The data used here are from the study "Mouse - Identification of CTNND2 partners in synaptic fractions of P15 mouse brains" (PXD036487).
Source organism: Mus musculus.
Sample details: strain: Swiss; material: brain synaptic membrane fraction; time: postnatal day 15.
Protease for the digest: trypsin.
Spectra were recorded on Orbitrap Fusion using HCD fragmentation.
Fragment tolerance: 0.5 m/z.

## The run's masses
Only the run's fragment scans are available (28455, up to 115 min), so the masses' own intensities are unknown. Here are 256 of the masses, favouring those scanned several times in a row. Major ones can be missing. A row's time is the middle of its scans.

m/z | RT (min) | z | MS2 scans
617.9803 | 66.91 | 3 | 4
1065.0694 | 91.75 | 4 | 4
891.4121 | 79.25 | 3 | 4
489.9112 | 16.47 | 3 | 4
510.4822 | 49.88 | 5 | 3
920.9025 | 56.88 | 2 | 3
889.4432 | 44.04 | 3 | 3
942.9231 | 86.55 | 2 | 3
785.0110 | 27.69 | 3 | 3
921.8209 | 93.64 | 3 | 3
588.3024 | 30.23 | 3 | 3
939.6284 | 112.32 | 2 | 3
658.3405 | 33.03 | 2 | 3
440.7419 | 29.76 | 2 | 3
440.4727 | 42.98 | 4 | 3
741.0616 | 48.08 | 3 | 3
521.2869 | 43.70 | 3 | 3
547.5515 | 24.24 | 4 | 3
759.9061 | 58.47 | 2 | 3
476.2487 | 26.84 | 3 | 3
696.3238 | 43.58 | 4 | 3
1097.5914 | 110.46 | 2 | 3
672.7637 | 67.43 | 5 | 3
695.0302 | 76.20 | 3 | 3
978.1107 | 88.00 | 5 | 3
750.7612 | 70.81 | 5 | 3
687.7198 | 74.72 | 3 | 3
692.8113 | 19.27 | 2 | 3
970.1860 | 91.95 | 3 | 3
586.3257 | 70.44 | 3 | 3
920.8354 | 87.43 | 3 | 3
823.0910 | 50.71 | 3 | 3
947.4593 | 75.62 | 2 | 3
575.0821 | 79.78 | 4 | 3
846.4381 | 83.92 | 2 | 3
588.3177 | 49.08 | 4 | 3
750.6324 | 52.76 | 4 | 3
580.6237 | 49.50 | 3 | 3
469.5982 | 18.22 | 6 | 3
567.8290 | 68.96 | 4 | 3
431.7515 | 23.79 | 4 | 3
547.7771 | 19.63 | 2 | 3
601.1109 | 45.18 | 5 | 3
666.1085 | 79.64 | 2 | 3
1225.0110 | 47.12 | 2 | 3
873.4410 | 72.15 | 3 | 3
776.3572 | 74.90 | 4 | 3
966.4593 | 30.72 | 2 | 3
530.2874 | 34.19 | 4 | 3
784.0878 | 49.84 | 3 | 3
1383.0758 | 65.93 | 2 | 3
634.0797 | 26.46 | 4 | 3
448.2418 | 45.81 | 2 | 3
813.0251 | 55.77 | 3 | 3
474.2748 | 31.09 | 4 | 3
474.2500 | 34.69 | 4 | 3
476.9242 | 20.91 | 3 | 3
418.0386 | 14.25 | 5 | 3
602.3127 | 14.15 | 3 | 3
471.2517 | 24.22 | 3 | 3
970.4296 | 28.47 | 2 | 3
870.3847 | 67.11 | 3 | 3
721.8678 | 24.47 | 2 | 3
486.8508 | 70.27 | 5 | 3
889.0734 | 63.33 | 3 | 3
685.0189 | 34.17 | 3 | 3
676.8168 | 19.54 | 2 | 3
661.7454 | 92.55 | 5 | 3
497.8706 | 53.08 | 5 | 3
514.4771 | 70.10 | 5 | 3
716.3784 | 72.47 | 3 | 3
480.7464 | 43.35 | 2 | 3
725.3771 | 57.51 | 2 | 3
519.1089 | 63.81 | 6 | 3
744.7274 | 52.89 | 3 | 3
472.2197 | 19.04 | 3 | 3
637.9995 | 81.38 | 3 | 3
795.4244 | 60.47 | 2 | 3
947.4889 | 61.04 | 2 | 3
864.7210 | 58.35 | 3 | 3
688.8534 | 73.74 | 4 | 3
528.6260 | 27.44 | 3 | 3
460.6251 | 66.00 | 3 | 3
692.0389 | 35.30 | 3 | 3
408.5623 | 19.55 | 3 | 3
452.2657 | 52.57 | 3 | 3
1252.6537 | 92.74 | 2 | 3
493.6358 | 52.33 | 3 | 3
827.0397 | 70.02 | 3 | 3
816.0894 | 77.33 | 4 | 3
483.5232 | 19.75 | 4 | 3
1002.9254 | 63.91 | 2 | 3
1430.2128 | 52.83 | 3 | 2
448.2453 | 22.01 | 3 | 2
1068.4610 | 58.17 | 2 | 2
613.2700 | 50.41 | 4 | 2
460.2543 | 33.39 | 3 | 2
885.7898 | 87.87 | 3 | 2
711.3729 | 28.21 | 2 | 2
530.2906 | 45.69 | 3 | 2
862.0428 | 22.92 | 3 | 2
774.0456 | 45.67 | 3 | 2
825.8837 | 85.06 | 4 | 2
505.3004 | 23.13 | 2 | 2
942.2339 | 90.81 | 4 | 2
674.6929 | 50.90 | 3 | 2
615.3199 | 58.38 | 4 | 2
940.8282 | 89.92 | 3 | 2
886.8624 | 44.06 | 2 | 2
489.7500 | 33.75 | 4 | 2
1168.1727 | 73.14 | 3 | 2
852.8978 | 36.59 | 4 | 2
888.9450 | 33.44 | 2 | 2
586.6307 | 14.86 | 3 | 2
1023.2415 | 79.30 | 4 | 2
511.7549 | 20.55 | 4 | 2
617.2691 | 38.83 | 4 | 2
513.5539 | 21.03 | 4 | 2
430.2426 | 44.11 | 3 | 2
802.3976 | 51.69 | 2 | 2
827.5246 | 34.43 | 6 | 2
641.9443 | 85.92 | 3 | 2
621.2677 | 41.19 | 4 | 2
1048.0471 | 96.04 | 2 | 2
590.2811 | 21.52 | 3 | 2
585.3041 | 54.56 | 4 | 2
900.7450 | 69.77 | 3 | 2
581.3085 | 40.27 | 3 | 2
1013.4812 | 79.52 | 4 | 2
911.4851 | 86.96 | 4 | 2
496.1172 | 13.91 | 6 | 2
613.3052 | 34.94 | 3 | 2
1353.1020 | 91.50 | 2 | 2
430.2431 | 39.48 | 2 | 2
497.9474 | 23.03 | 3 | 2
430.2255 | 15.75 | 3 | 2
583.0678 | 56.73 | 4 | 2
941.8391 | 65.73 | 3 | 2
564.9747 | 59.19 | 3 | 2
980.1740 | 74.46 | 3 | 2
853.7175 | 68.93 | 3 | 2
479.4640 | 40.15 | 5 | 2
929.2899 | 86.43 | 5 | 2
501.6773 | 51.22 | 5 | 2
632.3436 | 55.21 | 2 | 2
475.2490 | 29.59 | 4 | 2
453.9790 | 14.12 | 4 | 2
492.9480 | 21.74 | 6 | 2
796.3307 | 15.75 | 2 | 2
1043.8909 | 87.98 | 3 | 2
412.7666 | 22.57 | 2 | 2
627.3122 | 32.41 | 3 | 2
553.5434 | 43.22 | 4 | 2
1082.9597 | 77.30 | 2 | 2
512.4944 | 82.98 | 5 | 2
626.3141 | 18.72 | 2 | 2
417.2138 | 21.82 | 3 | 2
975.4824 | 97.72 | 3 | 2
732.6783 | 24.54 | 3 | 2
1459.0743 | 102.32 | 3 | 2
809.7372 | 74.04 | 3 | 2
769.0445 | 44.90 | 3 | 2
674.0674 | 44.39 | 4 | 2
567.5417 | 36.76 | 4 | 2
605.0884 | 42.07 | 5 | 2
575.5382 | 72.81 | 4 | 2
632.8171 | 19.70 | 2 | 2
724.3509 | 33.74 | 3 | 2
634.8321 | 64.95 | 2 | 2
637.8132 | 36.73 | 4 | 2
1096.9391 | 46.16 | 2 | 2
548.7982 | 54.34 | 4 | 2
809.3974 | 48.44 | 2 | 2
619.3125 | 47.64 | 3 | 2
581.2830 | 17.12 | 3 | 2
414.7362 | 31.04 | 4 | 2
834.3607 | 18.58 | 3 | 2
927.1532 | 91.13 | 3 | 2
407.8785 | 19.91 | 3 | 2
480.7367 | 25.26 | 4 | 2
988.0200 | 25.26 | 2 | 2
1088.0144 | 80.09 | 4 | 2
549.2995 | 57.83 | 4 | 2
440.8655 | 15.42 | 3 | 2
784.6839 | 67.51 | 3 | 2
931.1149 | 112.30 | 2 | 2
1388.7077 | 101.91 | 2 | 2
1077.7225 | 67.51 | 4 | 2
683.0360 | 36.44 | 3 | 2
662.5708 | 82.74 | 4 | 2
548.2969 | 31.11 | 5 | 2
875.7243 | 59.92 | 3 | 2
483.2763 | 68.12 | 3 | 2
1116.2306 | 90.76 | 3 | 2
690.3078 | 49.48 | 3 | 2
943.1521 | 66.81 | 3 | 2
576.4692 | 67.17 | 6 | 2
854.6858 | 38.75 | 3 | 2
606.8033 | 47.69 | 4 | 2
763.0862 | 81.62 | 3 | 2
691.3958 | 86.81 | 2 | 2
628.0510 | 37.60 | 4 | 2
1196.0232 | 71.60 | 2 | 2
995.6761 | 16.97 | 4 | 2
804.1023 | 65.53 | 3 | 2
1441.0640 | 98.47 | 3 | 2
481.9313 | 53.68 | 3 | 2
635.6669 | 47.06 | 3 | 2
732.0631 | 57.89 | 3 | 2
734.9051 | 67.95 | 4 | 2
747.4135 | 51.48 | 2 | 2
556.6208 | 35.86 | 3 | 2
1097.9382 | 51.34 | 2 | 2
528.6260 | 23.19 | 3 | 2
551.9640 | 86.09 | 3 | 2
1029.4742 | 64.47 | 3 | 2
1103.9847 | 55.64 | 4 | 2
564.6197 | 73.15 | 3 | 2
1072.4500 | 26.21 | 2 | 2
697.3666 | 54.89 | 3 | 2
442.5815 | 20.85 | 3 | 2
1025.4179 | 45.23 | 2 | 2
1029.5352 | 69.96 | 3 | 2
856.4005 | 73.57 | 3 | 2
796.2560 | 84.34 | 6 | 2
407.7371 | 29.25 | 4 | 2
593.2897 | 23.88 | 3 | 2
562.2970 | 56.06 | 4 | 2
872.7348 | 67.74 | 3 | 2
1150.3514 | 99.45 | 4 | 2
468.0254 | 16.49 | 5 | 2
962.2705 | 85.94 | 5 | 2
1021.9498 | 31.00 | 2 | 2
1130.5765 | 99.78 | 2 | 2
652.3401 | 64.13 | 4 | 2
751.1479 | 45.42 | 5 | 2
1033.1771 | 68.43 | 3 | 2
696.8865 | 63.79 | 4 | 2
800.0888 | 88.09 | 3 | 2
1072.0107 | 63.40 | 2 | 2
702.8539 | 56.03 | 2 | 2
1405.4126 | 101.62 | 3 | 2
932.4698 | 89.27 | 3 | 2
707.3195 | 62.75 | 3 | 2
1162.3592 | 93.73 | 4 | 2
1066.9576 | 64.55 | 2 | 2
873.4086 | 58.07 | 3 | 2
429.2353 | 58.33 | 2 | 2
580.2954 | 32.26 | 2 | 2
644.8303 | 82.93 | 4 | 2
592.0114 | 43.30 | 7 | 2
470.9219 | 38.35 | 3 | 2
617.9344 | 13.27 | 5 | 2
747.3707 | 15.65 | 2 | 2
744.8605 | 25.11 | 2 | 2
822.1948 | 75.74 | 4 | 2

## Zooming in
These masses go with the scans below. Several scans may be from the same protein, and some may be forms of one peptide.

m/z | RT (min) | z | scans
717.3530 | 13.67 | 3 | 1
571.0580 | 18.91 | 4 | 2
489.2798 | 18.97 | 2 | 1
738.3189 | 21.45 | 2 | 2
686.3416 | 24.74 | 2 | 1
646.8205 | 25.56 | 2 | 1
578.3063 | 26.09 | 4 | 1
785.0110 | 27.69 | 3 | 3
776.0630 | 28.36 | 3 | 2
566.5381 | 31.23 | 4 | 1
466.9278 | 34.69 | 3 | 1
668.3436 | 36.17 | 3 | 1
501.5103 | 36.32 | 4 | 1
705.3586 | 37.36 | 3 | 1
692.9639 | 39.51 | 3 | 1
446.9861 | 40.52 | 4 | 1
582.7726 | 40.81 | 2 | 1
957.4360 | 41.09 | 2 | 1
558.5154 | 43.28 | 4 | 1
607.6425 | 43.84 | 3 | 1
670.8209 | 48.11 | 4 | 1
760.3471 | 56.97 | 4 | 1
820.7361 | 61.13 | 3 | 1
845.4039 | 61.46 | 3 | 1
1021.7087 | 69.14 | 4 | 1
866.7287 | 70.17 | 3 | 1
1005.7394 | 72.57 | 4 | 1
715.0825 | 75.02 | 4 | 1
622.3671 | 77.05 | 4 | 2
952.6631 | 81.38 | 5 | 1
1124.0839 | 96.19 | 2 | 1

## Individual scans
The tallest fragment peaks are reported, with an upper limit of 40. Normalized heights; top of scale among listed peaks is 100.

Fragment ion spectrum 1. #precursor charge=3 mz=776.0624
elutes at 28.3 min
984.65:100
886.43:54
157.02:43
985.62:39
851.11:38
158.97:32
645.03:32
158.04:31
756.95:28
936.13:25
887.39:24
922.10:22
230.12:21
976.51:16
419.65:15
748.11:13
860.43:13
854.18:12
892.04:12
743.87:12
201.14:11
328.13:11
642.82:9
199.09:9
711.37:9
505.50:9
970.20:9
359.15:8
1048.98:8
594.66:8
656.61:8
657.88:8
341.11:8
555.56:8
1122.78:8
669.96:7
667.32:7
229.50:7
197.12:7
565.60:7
Rank 1: SAAEPVASTPASRIQQTGNTSPR
Confidence in the match: 90%
From: Casein kinase I isoform epsilon (Csnk1e, Q9JMK2)
Annotation: {"860.43": "y8", "756.95": "y14²⁺", "851.11": "y16²⁺", "886.43": "y17²⁺", "936.13": "y18²⁺", "1048.98": "y20²⁺", "158.97": "b2", "230.12": "b3", "669.96": "b14²⁺", "157.02": "y1-H2O", "748.11": "y14-H2O²⁺", "359.15": "y3 or b4", "984.65": "y19²⁺ or b20²⁺"}

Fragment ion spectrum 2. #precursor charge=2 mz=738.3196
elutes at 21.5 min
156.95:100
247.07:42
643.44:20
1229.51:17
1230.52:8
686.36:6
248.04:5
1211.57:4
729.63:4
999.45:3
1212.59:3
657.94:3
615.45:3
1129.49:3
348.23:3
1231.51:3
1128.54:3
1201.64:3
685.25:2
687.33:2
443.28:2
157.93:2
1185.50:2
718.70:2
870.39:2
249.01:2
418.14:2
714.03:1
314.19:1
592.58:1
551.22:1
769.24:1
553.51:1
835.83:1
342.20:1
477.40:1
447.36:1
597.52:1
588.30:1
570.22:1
Rank 1: KGQEGGEPSEETPM
Confidence in the match: 99%
From: P2Y purinoceptor 12 (P2ry12, Q9CPV9)
Annotation: {"247.07": "y2", "348.23": "y3", "314.19": "b3", "443.28": "b4", "686.36": "b7", "870.39": "b9", "999.45": "b10", "1128.54": "b11", "1229.51": "b12", "615.45": "b12²⁺", "1211.57": "b12-H2O", "1201.64": "a12", "687.33": "b7 M+1", "1230.52": "b12 M+1"}

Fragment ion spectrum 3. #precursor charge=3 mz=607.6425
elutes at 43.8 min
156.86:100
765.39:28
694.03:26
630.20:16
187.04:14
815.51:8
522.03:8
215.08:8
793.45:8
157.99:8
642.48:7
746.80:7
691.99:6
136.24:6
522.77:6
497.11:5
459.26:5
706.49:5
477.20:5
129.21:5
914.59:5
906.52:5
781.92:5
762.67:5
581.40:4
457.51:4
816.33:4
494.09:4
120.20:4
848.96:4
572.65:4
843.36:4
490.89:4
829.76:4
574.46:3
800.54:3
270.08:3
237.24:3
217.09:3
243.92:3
Rank 1: unidentified

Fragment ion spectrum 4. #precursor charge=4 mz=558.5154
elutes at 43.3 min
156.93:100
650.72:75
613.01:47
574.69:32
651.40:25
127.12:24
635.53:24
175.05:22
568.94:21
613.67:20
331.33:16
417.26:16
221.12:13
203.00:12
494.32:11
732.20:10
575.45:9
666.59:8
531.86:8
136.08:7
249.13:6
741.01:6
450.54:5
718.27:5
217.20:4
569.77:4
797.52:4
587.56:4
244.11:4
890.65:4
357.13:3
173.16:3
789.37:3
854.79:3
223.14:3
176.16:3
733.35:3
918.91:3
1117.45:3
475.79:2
Rank 1: none found

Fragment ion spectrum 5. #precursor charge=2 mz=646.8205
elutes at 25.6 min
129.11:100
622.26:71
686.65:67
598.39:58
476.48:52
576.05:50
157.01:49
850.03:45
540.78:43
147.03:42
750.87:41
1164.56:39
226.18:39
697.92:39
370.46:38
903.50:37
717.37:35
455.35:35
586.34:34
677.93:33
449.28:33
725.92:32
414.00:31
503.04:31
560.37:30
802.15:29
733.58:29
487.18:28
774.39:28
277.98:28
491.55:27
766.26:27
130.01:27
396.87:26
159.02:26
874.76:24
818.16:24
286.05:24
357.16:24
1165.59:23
Rank 1: KNMEVDVQAMK
Confidence in the match: 99%
From: Sphingosine-1-phosphate lyase 1 (Sgpl1, Q8R0X7)
Annotation: {"147.03": "y1", "277.98": "y2", "576.05": "y5", "1164.56": "y10", "503.04": "b4", "717.37": "b6", "129.11": "y1-H2O", "357.16": "b3-NH3", "1165.59": "y10 M+1"}

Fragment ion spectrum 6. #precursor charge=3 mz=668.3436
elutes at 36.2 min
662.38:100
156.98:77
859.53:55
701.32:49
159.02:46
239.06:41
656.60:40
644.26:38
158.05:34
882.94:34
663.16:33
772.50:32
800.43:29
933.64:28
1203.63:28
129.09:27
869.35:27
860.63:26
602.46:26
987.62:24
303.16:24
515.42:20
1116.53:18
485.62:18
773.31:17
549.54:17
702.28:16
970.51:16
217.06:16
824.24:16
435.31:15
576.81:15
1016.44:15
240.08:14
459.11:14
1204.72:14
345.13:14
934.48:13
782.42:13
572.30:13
Rank 1: HTGYLEVSEQSQELVRK
Confidence in the match: 99%
From: tRNA methyltransferase 10 homolog C (Trmt10c, Q3UFY8)
Annotation: {"303.16": "y2", "515.42": "y4", "644.26": "y5", "772.50": "y6", "859.53": "y7", "987.62": "y8", "1116.53": "y9", "1203.63": "y10", "602.46": "y10²⁺", "882.94": "y15²⁺", "933.64": "y16²⁺", "239.06": "b2", "459.11": "b4", "572.30": "b5", "701.32": "b6", "800.43": "b7", "1016.44": "b9", "129.09": "y1-H2O", "970.51": "y8-NH3", "782.42": "b7-H2O", "869.35": "b8-H2O", "435.31": "b8-H2O²⁺ or y11³⁺", "662.38": "precursor-H2O³⁺", "702.28": "b6 M+1", "773.31": "y6 M+1", "860.63": "y7 M+1", "1204.72": "y10 M+1"}

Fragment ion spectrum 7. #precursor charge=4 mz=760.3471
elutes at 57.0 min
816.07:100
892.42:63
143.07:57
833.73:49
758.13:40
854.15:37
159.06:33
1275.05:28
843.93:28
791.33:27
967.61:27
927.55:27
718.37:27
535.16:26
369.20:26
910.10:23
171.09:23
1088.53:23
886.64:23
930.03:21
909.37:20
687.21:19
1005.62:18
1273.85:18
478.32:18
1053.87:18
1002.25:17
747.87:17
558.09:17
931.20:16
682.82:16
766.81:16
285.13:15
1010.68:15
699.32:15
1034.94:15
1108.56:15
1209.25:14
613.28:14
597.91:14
Rank 1: REQEWDSSSDGTERLPEEEEIGPFSK with an M+1 precursor
Confidence in the match: 80%
From: Transcriptional regulator ATRX (Atrx, Q61687), if the peptide is right
Annotation: {"478.32": "y4", "535.16": "y5", "909.37": "y16²⁺", "1010.68": "y18²⁺", "1053.87": "y19²⁺", "854.15": "b22³⁺", "886.64": "b23³⁺", "159.06": "immonium W"}

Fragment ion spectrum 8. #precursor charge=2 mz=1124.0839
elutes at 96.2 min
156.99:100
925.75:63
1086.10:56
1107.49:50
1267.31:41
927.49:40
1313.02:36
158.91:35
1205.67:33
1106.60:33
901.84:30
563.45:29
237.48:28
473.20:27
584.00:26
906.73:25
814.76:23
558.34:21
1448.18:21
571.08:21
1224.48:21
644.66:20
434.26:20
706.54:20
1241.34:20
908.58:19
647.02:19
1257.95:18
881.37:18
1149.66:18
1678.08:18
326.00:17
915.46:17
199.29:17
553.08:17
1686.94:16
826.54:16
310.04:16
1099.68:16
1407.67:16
Rank 1: ILDGGNPFLDVPQALNATTYK
Confidence in the match: 90%
From: PH and SEC7 domain-containing protein 2 (Psd2, Q6P1I6)
Annotation: {"310.04": "y2", "881.37": "y8", "1106.60": "y10", "1205.67": "y11", "1678.08": "y15", "927.49": "b9", "553.08": "b6-NH3", "199.29": "a2"}

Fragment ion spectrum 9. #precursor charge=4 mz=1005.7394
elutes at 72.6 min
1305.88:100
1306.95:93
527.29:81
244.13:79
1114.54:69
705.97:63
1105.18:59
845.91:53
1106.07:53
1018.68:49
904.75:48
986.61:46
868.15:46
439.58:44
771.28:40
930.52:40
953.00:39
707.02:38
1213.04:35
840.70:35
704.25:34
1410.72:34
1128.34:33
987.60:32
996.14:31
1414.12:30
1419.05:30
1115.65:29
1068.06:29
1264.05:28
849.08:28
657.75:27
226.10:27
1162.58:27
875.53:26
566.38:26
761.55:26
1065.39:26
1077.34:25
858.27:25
Rank 1: AATRHVIQIESAEDWTAEEATNADPQAQGAMSLPSVPK
Confidence in the match: 90%
From: C2 calcium-dependent domain-containing protein 4C (C2cd4c, Q5HZI2)
Annotation: {"527.29": "y5", "858.27": "y8", "986.61": "y10", "1114.54": "y11", "657.75": "y13²⁺", "1410.72": "y14", "705.97": "y14²⁺", "439.58": "b8²⁺", "761.55": "b14²⁺", "1105.18": "b20²⁺", "1213.04": "b22²⁺", "1305.88": "b24²⁺", "226.10": "b3-H2O or y2-H2O", "244.13": "y2 or b3", "987.60": "y10 M+1", "1115.65": "y11 M+1"}

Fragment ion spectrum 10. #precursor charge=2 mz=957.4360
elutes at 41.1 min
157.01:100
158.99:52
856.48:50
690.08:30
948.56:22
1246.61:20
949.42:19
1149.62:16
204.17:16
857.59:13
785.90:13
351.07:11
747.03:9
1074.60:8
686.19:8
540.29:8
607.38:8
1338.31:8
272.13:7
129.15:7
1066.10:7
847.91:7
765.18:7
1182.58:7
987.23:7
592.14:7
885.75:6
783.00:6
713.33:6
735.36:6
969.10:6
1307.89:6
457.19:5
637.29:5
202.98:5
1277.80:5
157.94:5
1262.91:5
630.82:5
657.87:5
Rank 1: SDSMDTGAGSIREAGGAFGK
Confidence in the match: 90%
From: ATPase inhibitor, mitochondrial (Atp5if1, O35143)
Annotation: {"204.17": "y2", "351.07": "y3", "607.38": "y7", "1149.62": "y12", "1277.80": "y14", "856.48": "y18²⁺", "202.98": "b2", "637.29": "b6", "765.18": "b8", "747.03": "b16²⁺", "129.15": "y1-H2O", "1074.60": "y11-H2O", "272.13": "b3-H2O", "690.08": "y15²⁺ or b14²⁺", "948.56": "precursor-H2O²⁺"}

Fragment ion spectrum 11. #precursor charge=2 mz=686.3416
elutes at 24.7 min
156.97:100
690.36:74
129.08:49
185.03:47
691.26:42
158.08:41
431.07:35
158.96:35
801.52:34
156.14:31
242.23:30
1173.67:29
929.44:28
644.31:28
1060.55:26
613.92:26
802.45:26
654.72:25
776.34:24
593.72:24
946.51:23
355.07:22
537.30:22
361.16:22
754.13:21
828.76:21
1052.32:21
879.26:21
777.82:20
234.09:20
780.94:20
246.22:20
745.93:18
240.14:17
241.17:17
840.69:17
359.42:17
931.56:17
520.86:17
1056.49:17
Rank 1: ALLQQQPEDDSK
Confidence in the match: 99%
From: Signal recognition particle subunit SRP68 (Srp68, Q8BMA6)
Annotation: {"234.09": "y2", "690.36": "y6", "946.51": "y8", "185.03": "b2", "129.08": "y1-H2O", "929.44": "y8-NH3", "1056.49": "y9-H2O", "537.30": "b5-NH3", "156.97": "a2", "691.26": "y6 M+1"}

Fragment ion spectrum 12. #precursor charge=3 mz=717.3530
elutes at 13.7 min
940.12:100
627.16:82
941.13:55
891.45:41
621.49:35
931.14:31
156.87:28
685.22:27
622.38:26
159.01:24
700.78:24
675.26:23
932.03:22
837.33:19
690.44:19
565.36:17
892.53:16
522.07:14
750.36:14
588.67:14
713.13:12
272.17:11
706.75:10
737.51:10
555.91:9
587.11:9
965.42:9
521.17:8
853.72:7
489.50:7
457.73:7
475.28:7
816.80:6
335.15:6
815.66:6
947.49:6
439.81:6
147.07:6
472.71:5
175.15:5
Rank 1: TGLPPSRNSTSSQSQTSTASR
Confidence in the match: 90%
From: Pre-mRNA 3'-end-processing factor FIP1 (Fip1l1, Q9D824)
Annotation: {"175.15": "y1", "521.17": "y5", "750.36": "y7", "837.33": "y8", "965.42": "y9", "891.45": "y17²⁺", "940.12": "y18²⁺", "627.16": "y18³⁺", "159.01": "b2", "272.17": "b3", "700.78": "b14²⁺", "815.66": "b16²⁺", "947.49": "y9-H2O", "931.14": "y18-H2O²⁺"}

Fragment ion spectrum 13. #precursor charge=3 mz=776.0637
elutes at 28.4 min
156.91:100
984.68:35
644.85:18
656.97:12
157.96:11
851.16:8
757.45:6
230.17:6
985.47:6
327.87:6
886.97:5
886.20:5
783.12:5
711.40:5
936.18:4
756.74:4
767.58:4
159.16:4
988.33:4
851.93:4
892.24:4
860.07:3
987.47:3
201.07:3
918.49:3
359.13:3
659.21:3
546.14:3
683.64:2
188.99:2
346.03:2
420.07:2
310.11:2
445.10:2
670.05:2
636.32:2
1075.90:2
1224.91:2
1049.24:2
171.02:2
The same precursor as scan 1 and at about the same time. Shared peaks include that scan's b3, b14²⁺, y14²⁺, y16²⁺ and y18²⁺.
Rank 1: SAAEPVASTPASRIQQTGNTSPR
Confidence in the match: 90%
From: Casein kinase I isoform epsilon (Csnk1e, Q9JMK2)
Annotation: {"988.33": "y9", "420.07": "y11³⁺", "756.74": "y14²⁺", "851.16": "y16²⁺", "936.18": "y18²⁺", "656.97": "y19³⁺", "230.17": "b3", "670.05": "b14²⁺", "156.91": "y1-H2O", "984.68": "y19²⁺ or b20²⁺"}

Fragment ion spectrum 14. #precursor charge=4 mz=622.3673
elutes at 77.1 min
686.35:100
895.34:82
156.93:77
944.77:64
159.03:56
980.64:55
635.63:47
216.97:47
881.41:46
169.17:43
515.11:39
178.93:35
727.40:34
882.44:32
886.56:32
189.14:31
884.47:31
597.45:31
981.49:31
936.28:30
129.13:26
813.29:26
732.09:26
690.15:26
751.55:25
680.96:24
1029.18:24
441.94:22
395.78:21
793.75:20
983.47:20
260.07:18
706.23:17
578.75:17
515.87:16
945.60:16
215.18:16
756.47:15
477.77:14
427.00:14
Rank 1: no peptide assigned

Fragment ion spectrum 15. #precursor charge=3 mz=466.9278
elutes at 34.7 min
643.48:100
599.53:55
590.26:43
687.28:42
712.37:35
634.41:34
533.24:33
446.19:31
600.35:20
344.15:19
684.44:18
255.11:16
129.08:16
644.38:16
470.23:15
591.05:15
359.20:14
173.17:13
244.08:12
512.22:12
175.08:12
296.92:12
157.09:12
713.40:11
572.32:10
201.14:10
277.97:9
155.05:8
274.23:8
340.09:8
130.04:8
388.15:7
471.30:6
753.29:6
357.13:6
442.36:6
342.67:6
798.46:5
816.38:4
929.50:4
Rank 1: LSLRIEPGSSSPR
Confidence in the match: 99%
From: Ras-specific guanine nucleotide-releasing factor RalGPS1 (Ralgps1, A2AR50)
Annotation: {"175.08": "y1", "359.20": "y3", "446.19": "y4", "533.24": "y5", "590.26": "y6", "687.28": "y7", "344.15": "y7²⁺", "816.38": "y8", "929.50": "y9", "599.53": "y11²⁺", "643.48": "y12²⁺", "201.14": "b2", "470.23": "b4", "712.37": "b6", "157.09": "y1-H2O", "255.11": "y2-NH3", "634.41": "y12-H2O²⁺", "173.17": "a2", "442.36": "a4", "512.22": "b10-NH3²⁺ or b10-H2O²⁺", "713.40": "b6 M+1"}

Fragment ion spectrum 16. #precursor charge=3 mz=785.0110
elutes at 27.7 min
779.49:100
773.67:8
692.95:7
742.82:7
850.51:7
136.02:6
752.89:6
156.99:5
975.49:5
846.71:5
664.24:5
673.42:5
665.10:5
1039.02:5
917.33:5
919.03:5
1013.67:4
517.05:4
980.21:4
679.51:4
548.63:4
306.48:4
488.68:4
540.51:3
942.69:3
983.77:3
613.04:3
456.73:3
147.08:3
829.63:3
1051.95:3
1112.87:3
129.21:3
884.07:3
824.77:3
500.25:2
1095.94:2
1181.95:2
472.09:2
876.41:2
Rank 1: not identified

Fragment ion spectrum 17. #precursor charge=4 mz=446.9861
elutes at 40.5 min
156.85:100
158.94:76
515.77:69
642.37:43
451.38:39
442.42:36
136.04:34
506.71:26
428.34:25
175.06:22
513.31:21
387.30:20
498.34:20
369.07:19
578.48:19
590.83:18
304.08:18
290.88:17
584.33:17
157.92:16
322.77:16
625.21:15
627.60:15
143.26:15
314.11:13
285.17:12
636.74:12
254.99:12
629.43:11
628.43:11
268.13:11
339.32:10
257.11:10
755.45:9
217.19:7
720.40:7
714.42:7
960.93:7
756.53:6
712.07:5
Rank 1: QRVEELEQELARER
Confidence in the match: 99%
From: Ubiquitin-like modifier-activating enzyme 5 (Uba5, Q8VE47)
Annotation: {"175.06": "y1", "304.08": "y2", "322.77": "y5²⁺", "387.30": "y6²⁺", "451.38": "y7²⁺", "515.77": "y8²⁺", "636.74": "y10²⁺", "285.17": "b2", "143.26": "b2²⁺", "513.31": "b4", "642.37": "b5", "268.13": "b2-NH3", "625.21": "b5-NH3", "257.11": "a2 or b4²⁺", "506.71": "b8²⁺ or y8-H2O²⁺", "755.45": "b6 or y6-H2O"}

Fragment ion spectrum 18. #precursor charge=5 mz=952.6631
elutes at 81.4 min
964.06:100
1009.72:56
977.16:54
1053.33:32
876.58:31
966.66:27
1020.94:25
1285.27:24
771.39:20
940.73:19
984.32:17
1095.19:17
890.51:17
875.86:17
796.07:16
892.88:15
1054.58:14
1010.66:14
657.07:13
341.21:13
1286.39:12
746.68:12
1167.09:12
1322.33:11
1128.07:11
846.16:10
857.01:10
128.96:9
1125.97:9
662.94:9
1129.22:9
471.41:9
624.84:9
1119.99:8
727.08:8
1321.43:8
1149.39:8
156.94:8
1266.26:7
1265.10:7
Rank 1: unknown

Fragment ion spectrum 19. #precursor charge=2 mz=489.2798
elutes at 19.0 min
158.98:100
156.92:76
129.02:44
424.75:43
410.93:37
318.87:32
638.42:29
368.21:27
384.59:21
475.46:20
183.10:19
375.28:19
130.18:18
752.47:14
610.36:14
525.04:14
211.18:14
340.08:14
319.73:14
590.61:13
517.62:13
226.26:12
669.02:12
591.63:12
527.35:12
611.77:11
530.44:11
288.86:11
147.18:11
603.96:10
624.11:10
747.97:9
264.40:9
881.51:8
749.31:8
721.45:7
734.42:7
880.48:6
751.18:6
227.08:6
Rank 1: EPLVQVHR
Confidence in the match: 65%
Other possibilities: LLLM(ox)MNVK - 5%
More than one peptide fits the precursor and some of the fragments.
From: Transcriptional regulator ATRX (Atrx, Q61687), if the peptide is right
Annotation (best match): {"410.93": "y3", "638.42": "y5", "751.18": "y6", "424.75": "y7²⁺", "340.08": "b3", "156.92": "y1-H2O", "734.42": "y6-NH3"}

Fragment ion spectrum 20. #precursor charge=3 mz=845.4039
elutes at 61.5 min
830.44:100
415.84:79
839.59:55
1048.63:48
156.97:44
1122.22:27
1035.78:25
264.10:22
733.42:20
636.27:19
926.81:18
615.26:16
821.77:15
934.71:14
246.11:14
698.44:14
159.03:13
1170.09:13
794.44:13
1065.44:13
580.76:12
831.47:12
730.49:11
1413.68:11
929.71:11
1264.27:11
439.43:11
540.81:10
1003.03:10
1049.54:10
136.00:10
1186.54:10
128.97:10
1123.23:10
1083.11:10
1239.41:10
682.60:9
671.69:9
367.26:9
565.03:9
Rank 1: QYFDQYPRSYEQVPPPGFTSK
Confidence in the match: 90%
From: Tight junction protein 1 (Tjp1, P39447)
Annotation: {"636.27": "y6", "733.42": "y7", "367.26": "y7²⁺", "830.44": "y8", "415.84": "y8²⁺", "929.71": "y9", "1186.54": "y11", "926.81": "y16²⁺", "1048.63": "y18²⁺", "1122.22": "y19²⁺", "439.43": "b3", "128.97": "y1-H2O", "730.49": "b11-H2O²⁺", "794.44": "b12-H2O²⁺", "264.10": "a2", "839.59": "precursor-H2O³⁺", "136.00": "immonium Y", "831.47": "y8 M+1"}

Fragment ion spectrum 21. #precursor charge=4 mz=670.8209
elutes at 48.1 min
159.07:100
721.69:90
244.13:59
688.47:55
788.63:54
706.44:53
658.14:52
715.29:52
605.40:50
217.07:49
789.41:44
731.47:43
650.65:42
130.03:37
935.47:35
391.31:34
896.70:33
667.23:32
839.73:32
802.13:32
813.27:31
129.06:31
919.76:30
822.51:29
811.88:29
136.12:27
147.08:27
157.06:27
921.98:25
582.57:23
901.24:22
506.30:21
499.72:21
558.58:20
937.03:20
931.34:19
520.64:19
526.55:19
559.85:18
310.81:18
Rank 1: DEWFSRGKKPTEDPANDTVDFPK with an M+1 precursor
Confidence in the match: 95%
From: Catenin delta-1 (Ctnnd1, P30999)
Annotation: {"147.08": "y1", "244.13": "y2", "391.31": "y3", "506.30": "y4", "605.40": "y5", "706.44": "y6", "935.47": "y8", "667.23": "b11²⁺", "731.47": "b12²⁺", "526.55": "b13³⁺", "582.57": "b15³⁺", "129.06": "y1-H2O", "217.07": "a2", "159.07": "immonium W"}

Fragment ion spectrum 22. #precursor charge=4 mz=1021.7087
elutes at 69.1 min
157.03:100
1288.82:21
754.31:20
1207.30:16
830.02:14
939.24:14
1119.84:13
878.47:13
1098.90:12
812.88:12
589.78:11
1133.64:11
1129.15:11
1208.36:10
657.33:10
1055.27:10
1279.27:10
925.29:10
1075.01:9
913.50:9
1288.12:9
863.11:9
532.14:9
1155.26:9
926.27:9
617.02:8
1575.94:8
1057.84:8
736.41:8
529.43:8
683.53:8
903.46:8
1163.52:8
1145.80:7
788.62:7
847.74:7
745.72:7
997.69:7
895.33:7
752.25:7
Rank 1: KGELM(ox)ENDQDAMEYSSEEEEVDLQTALTGYQTKQR with an M+2 precursor
Confidence in the match: 30%
Other possibilities: KGELMENDQDAM(ox)EYSSEEEEVDLQTALTGYQTKQR with an M+2 precursor - 25%
Positional isomers that this scan does not fully resolve.
From: Probable ATP-dependent RNA helicase DDX46 (Ddx46, Q569Z5), if the peptide is right
Annotation (best match): {"532.14": "y4", "1055.27": "y18²⁺", "1119.84": "y19²⁺", "1163.52": "y20²⁺", "157.03": "y1-H2O", "754.31": "b13²⁺ or y13²⁺", "1279.27": "b22-H2O²⁺ or y22-H2O²⁺", "1288.12": "b22²⁺ or y22²⁺"}

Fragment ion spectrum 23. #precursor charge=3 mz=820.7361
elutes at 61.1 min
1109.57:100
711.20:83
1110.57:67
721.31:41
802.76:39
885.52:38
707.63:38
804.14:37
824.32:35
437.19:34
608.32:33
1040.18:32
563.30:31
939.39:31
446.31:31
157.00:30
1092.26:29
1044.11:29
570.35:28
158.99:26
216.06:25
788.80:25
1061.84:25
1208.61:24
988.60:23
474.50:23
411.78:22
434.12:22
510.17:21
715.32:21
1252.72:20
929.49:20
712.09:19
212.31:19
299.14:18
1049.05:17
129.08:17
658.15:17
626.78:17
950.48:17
Rank 1: HQLNDITSQSQVGLQTFEATDK
Confidence in the match: 90%
From: A-kinase anchor protein 9 (Akap9, Q70FJ1)
Annotation: {"434.12": "y4", "563.30": "y5", "939.39": "y8", "1109.57": "y10", "1208.61": "y11", "608.32": "b5", "721.31": "b6", "411.78": "b7²⁺", "1252.72": "b11", "626.78": "b11²⁺", "129.08": "y1-H2O", "1110.57": "y10 M+1"}

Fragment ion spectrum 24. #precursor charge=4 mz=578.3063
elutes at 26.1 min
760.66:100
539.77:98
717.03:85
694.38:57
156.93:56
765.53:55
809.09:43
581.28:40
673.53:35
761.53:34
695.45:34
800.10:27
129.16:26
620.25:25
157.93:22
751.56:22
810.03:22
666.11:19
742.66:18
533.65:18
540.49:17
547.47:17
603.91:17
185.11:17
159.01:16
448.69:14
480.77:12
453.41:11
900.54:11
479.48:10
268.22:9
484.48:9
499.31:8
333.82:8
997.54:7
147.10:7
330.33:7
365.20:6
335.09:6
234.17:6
Rank 1: KSNPPGIPSSGSSRLPQPSTTSK
Confidence in the match: 99%
From: Zinc finger C2HC domain-containing protein 1A (Zc2hc1a, Q8BJH1)
Annotation: {"147.10": "y1", "234.17": "y2", "335.09": "y3", "620.25": "y6", "673.53": "y13²⁺", "717.03": "y14²⁺", "760.66": "y15²⁺", "809.09": "y16²⁺", "539.77": "y16³⁺", "330.33": "b3", "581.28": "b6", "694.38": "b7", "129.16": "y1-H2O", "751.56": "y15-H2O²⁺", "800.10": "y16-H2O²⁺", "695.45": "b7 M+1"}

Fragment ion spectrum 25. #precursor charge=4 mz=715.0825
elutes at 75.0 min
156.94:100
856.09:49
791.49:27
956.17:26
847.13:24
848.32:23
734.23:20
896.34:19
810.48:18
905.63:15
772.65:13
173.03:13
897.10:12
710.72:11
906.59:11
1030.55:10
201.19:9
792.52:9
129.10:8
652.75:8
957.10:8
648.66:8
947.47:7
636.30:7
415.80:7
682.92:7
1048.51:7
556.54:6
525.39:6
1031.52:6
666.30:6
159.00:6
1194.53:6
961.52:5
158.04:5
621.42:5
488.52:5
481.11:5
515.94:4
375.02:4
Rank 1: KTEDSASEVTVEDSGESLEDLMARMK
Confidence in the match: 90%
From: Ubiquitin-like modifier-activating enzyme 5 (Uba5, Q8VE47)
Annotation: {"636.30": "y5", "734.23": "y13²⁺", "791.49": "y14²⁺", "856.09": "y15²⁺", "905.63": "y16²⁺", "956.17": "y17²⁺", "947.47": "b9", "1048.51": "b10", "129.10": "y1-H2O", "896.34": "y16-H2O²⁺", "1030.55": "b10-H2O", "710.72": "precursor-H2O⁴⁺"}

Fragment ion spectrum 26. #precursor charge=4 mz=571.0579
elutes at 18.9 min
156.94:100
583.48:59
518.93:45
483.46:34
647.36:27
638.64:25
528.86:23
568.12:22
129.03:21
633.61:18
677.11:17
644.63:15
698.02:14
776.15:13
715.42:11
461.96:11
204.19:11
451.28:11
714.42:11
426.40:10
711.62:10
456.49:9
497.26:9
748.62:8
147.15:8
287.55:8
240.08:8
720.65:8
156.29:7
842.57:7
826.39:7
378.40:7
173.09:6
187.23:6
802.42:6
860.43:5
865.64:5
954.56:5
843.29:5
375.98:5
Rank 1: RVRLQQALAEQQQQNNTAGK
Confidence in the match: 99%
From: Mediator of RNA polymerase II transcription subunit 31 (Med31, Q9CXU1)
Annotation: {"147.15": "y1", "204.19": "y2", "860.43": "y8", "483.46": "b8²⁺", "518.93": "b9²⁺", "583.48": "b10²⁺", "647.36": "b11²⁺", "711.62": "b12²⁺", "187.23": "y2-NH3", "714.42": "y7-H2O", "842.57": "y8-H2O", "843.29": "y8-NH3", "638.64": "b11-H2O²⁺", "715.42": "y13²⁺ or y7-NH3"}

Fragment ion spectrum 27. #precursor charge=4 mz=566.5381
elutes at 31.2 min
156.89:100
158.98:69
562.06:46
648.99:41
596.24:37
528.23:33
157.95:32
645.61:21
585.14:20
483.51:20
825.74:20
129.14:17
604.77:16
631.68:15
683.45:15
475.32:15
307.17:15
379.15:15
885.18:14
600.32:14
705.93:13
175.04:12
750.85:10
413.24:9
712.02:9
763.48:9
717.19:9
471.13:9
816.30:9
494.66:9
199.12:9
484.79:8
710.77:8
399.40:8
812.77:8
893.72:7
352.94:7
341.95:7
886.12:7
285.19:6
Rank 1: ESLFHSEHGALAQVGSPGAGRR
Confidence in the match: 99%
From: C2 calcium-dependent domain-containing protein 4C (C2cd4c, Q5HZI2)
Annotation: {"175.04": "y1", "307.17": "y6²⁺", "379.15": "y8²⁺", "528.23": "y11²⁺", "352.94": "y11³⁺", "585.14": "y12²⁺", "648.99": "y14²⁺", "717.19": "y15²⁺", "645.61": "y19³⁺", "604.77": "b11²⁺", "885.18": "y18-H2O²⁺", "199.12": "b2-H2O", "825.74": "y17²⁺ or b16²⁺", "562.06": "precursor-H2O⁴⁺"}

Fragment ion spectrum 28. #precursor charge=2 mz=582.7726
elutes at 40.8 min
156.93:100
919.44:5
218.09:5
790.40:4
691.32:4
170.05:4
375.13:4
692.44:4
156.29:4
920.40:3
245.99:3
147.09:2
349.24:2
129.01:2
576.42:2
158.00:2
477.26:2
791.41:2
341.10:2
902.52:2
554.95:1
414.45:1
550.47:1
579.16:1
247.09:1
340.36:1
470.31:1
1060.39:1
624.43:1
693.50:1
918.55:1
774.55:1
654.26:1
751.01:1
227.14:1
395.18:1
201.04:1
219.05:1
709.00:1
Relative to scan 5, the neutral mass is about 128.10 Da lighter. Shared peaks include scan 5's y1 and y5. Moved by the same mass: scan 5's b4 to 375.13 (b3 here).
Rank 1: NMEVDVQAMK
Confidence in the match: 99%
From: Sphingosine-1-phosphate lyase 1 (Sgpl1, Q8R0X7)
Annotation: {"147.09": "y1", "349.24": "y3", "477.26": "y4", "576.42": "y5", "691.32": "y6", "790.40": "y7", "919.44": "y8", "245.99": "b2", "375.13": "b3", "129.01": "y1-H2O", "218.09": "a2", "791.41": "y7 M+1", "920.40": "y8 M+1"}

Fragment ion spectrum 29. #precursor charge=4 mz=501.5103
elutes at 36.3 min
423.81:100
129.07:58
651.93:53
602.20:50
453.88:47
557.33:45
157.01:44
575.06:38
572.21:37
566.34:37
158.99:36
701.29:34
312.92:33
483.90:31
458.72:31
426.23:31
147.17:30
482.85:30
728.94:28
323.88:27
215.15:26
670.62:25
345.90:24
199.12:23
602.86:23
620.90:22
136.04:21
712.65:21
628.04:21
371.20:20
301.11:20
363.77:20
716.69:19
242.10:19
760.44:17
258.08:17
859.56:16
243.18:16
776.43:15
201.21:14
Same neutral mass as scan 6, in a different charge state and at about the same time. Shared peaks include that scan's b5, b6, y7 and y10²⁺.
Rank 1: HTGYLEVSEQSQELVRK
Confidence in the match: 99%
From: tRNA methyltransferase 10 homolog C (Trmt10c, Q3UFY8)
Annotation: {"147.17": "y1", "258.08": "y4²⁺", "859.56": "y7", "602.20": "y10²⁺", "651.93": "y11²⁺", "716.69": "y12²⁺", "572.21": "b5", "701.29": "b6", "129.07": "y1-H2O", "136.04": "immonium Y"}

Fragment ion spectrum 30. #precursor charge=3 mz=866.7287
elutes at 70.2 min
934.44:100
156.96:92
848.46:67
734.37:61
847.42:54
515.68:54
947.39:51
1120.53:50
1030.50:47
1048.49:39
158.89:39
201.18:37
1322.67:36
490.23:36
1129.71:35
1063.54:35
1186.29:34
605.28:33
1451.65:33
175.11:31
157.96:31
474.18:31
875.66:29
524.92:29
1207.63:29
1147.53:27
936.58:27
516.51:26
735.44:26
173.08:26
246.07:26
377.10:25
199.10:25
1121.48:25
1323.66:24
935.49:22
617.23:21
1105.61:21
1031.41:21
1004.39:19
Against scan 25, the neutral mass is about 259.14 Da lighter. The peaks in common include scan 25's b9 and b10. Shifted by that mass: that scan's y5 to 377.10 (y3 here).
Rank 1: KTEDSASEVTVEDSGESLEDLMAR
Confidence in the match: 99%
From: Ubiquitin-like modifier-activating enzyme 5 (Uba5, Q8VE47)
Annotation: {"175.11": "y1", "246.07": "y2", "377.10": "y3", "490.23": "y4", "605.28": "y5", "734.37": "y6", "847.42": "y7", "934.44": "y8", "1063.54": "y9", "1120.53": "y10", "1207.63": "y11", "1322.67": "y12", "1451.65": "y13", "474.18": "b4", "848.46": "b8", "947.39": "b9", "1048.49": "b10", "524.92": "b10²⁺", "1147.53": "b11", "1030.50": "b10-H2O", "735.44": "y6 M+1", "935.49": "y8 M+1", "1121.48": "y10 M+1", "1323.66": "y12 M+1"}

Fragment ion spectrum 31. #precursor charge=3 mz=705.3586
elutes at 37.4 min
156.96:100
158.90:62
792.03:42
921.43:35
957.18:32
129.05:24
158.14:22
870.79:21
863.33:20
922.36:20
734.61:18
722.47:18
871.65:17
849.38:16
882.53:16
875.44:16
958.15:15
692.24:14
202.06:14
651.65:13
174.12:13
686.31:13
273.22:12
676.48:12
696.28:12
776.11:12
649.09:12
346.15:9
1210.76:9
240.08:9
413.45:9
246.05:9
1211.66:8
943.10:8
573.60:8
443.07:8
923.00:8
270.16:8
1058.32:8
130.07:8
Rank 1: NSATSADEQPHIGNYRLLK
Confidence in the match: 99%
From: Serine/threonine-protein kinase MARK2 (Mark2, Q05512)
Annotation: {"692.24": "y5", "863.33": "y7", "1210.76": "y10", "734.61": "y12²⁺", "792.03": "y13²⁺", "870.79": "y15²⁺", "921.43": "y16²⁺", "957.18": "y17²⁺", "202.06": "b2", "273.22": "b3", "776.11": "b8", "129.05": "y1-H2O", "443.07": "b5-H2O", "174.12": "a2", "1211.66": "y10 M+1"}

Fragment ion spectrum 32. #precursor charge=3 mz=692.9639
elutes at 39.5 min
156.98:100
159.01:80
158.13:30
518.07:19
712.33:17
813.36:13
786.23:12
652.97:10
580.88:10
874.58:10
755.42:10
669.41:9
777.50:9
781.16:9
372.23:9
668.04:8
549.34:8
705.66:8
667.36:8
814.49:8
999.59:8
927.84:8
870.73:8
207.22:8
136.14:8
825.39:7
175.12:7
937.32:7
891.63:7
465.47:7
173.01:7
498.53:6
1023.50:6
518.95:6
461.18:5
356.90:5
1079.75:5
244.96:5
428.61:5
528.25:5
Rank 1: none found

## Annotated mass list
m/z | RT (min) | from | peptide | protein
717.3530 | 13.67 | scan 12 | TGLPPSRNSTSSQSQTSTASR | Fip1l1
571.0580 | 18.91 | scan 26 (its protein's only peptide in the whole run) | RVRLQQALAEQQQQNNTAGK | Med31 (rests on one peptide)
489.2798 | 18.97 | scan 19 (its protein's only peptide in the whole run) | EPLVQVHR (uncertain) | Atrx, if the peptide is right (rests on one peptide)
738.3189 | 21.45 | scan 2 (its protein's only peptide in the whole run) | KGQEGGEPSEETPM | P2ry12 (rests on one peptide)
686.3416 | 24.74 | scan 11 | ALLQQQPEDDSK | Srp68
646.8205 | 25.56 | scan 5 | KNMEVDVQAMK | Sgpl1
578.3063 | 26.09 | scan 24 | KSNPPGIPSSGSSRLPQPSTTSK | Zc2hc1a
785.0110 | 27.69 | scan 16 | unassigned | -
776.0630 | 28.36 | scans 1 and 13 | SAAEPVASTPASRIQQTGNTSPR | Csnk1e
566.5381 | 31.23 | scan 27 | ESLFHSEHGALAQVGSPGAGRR | C2cd4c
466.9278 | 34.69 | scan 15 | LSLRIEPGSSSPR | Ralgps1
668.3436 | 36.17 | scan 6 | HTGYLEVSEQSQELVRK | Trmt10c
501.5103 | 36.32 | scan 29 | HTGYLEVSEQSQELVRK | Trmt10c
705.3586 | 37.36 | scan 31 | NSATSADEQPHIGNYRLLK | Mark2
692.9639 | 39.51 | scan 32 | unassigned | -
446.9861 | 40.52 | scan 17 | QRVEELEQELARER | Uba5
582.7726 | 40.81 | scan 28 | NMEVDVQAMK | Sgpl1
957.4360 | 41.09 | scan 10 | SDSMDTGAGSIREAGGAFGK | Atp5if1
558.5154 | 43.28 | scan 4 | unassigned | -
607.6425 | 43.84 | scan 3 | unassigned | -
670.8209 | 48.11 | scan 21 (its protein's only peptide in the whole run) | DEWFSRGKKPTEDPANDTVDFPK with an M+1 precursor | Ctnnd1 (rests on one peptide)
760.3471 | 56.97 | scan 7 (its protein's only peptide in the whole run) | REQEWDSSSDGTERLPEEEEIGPFSK with an M+1 precursor (uncertain) | Atrx, if the peptide is right (rests on one peptide)
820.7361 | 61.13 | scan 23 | HQLNDITSQSQVGLQTFEATDK | Akap9
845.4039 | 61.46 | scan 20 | QYFDQYPRSYEQVPPPGFTSK | Tjp1
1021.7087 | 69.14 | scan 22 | KGELM(ox)ENDQDAMEYSSEEEEVDLQTALTGYQTKQR with an M+2 precursor (only a guess) | Ddx46, if the peptide is right
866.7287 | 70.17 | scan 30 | KTEDSASEVTVEDSGESLEDLMAR | Uba5
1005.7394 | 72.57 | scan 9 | AATRHVIQIESAEDWTAEEATNADPQAQGAMSLPSVPK | C2cd4c
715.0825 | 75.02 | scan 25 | KTEDSASEVTVEDSGESLEDLMARMK | Uba5
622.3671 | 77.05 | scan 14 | unassigned | -
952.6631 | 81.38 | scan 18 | unassigned | -
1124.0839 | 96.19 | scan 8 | ILDGGNPFLDVPQALNATTYK | Psd2

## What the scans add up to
- Scans 5 and 28: 2 peptides of Sphingosine-1-phosphate lyase 1 (Sgpl1, Q8R0X7). These scans cover residues 263-273 of its 568 residues.
- Scans 9 and 27: 2 peptides of C2 calcium-dependent domain-containing protein 4C (C2cd4c, Q5HZI2). These scans cover residues 103-140 and 160-181 of its 419 residues.
- Scans 17, 25 and 30: 3 peptides of Ubiquitin-like modifier-activating enzyme 5 (Uba5, Q8VE47). These scans cover residues 10-23 and 376-401 of its 403 residues.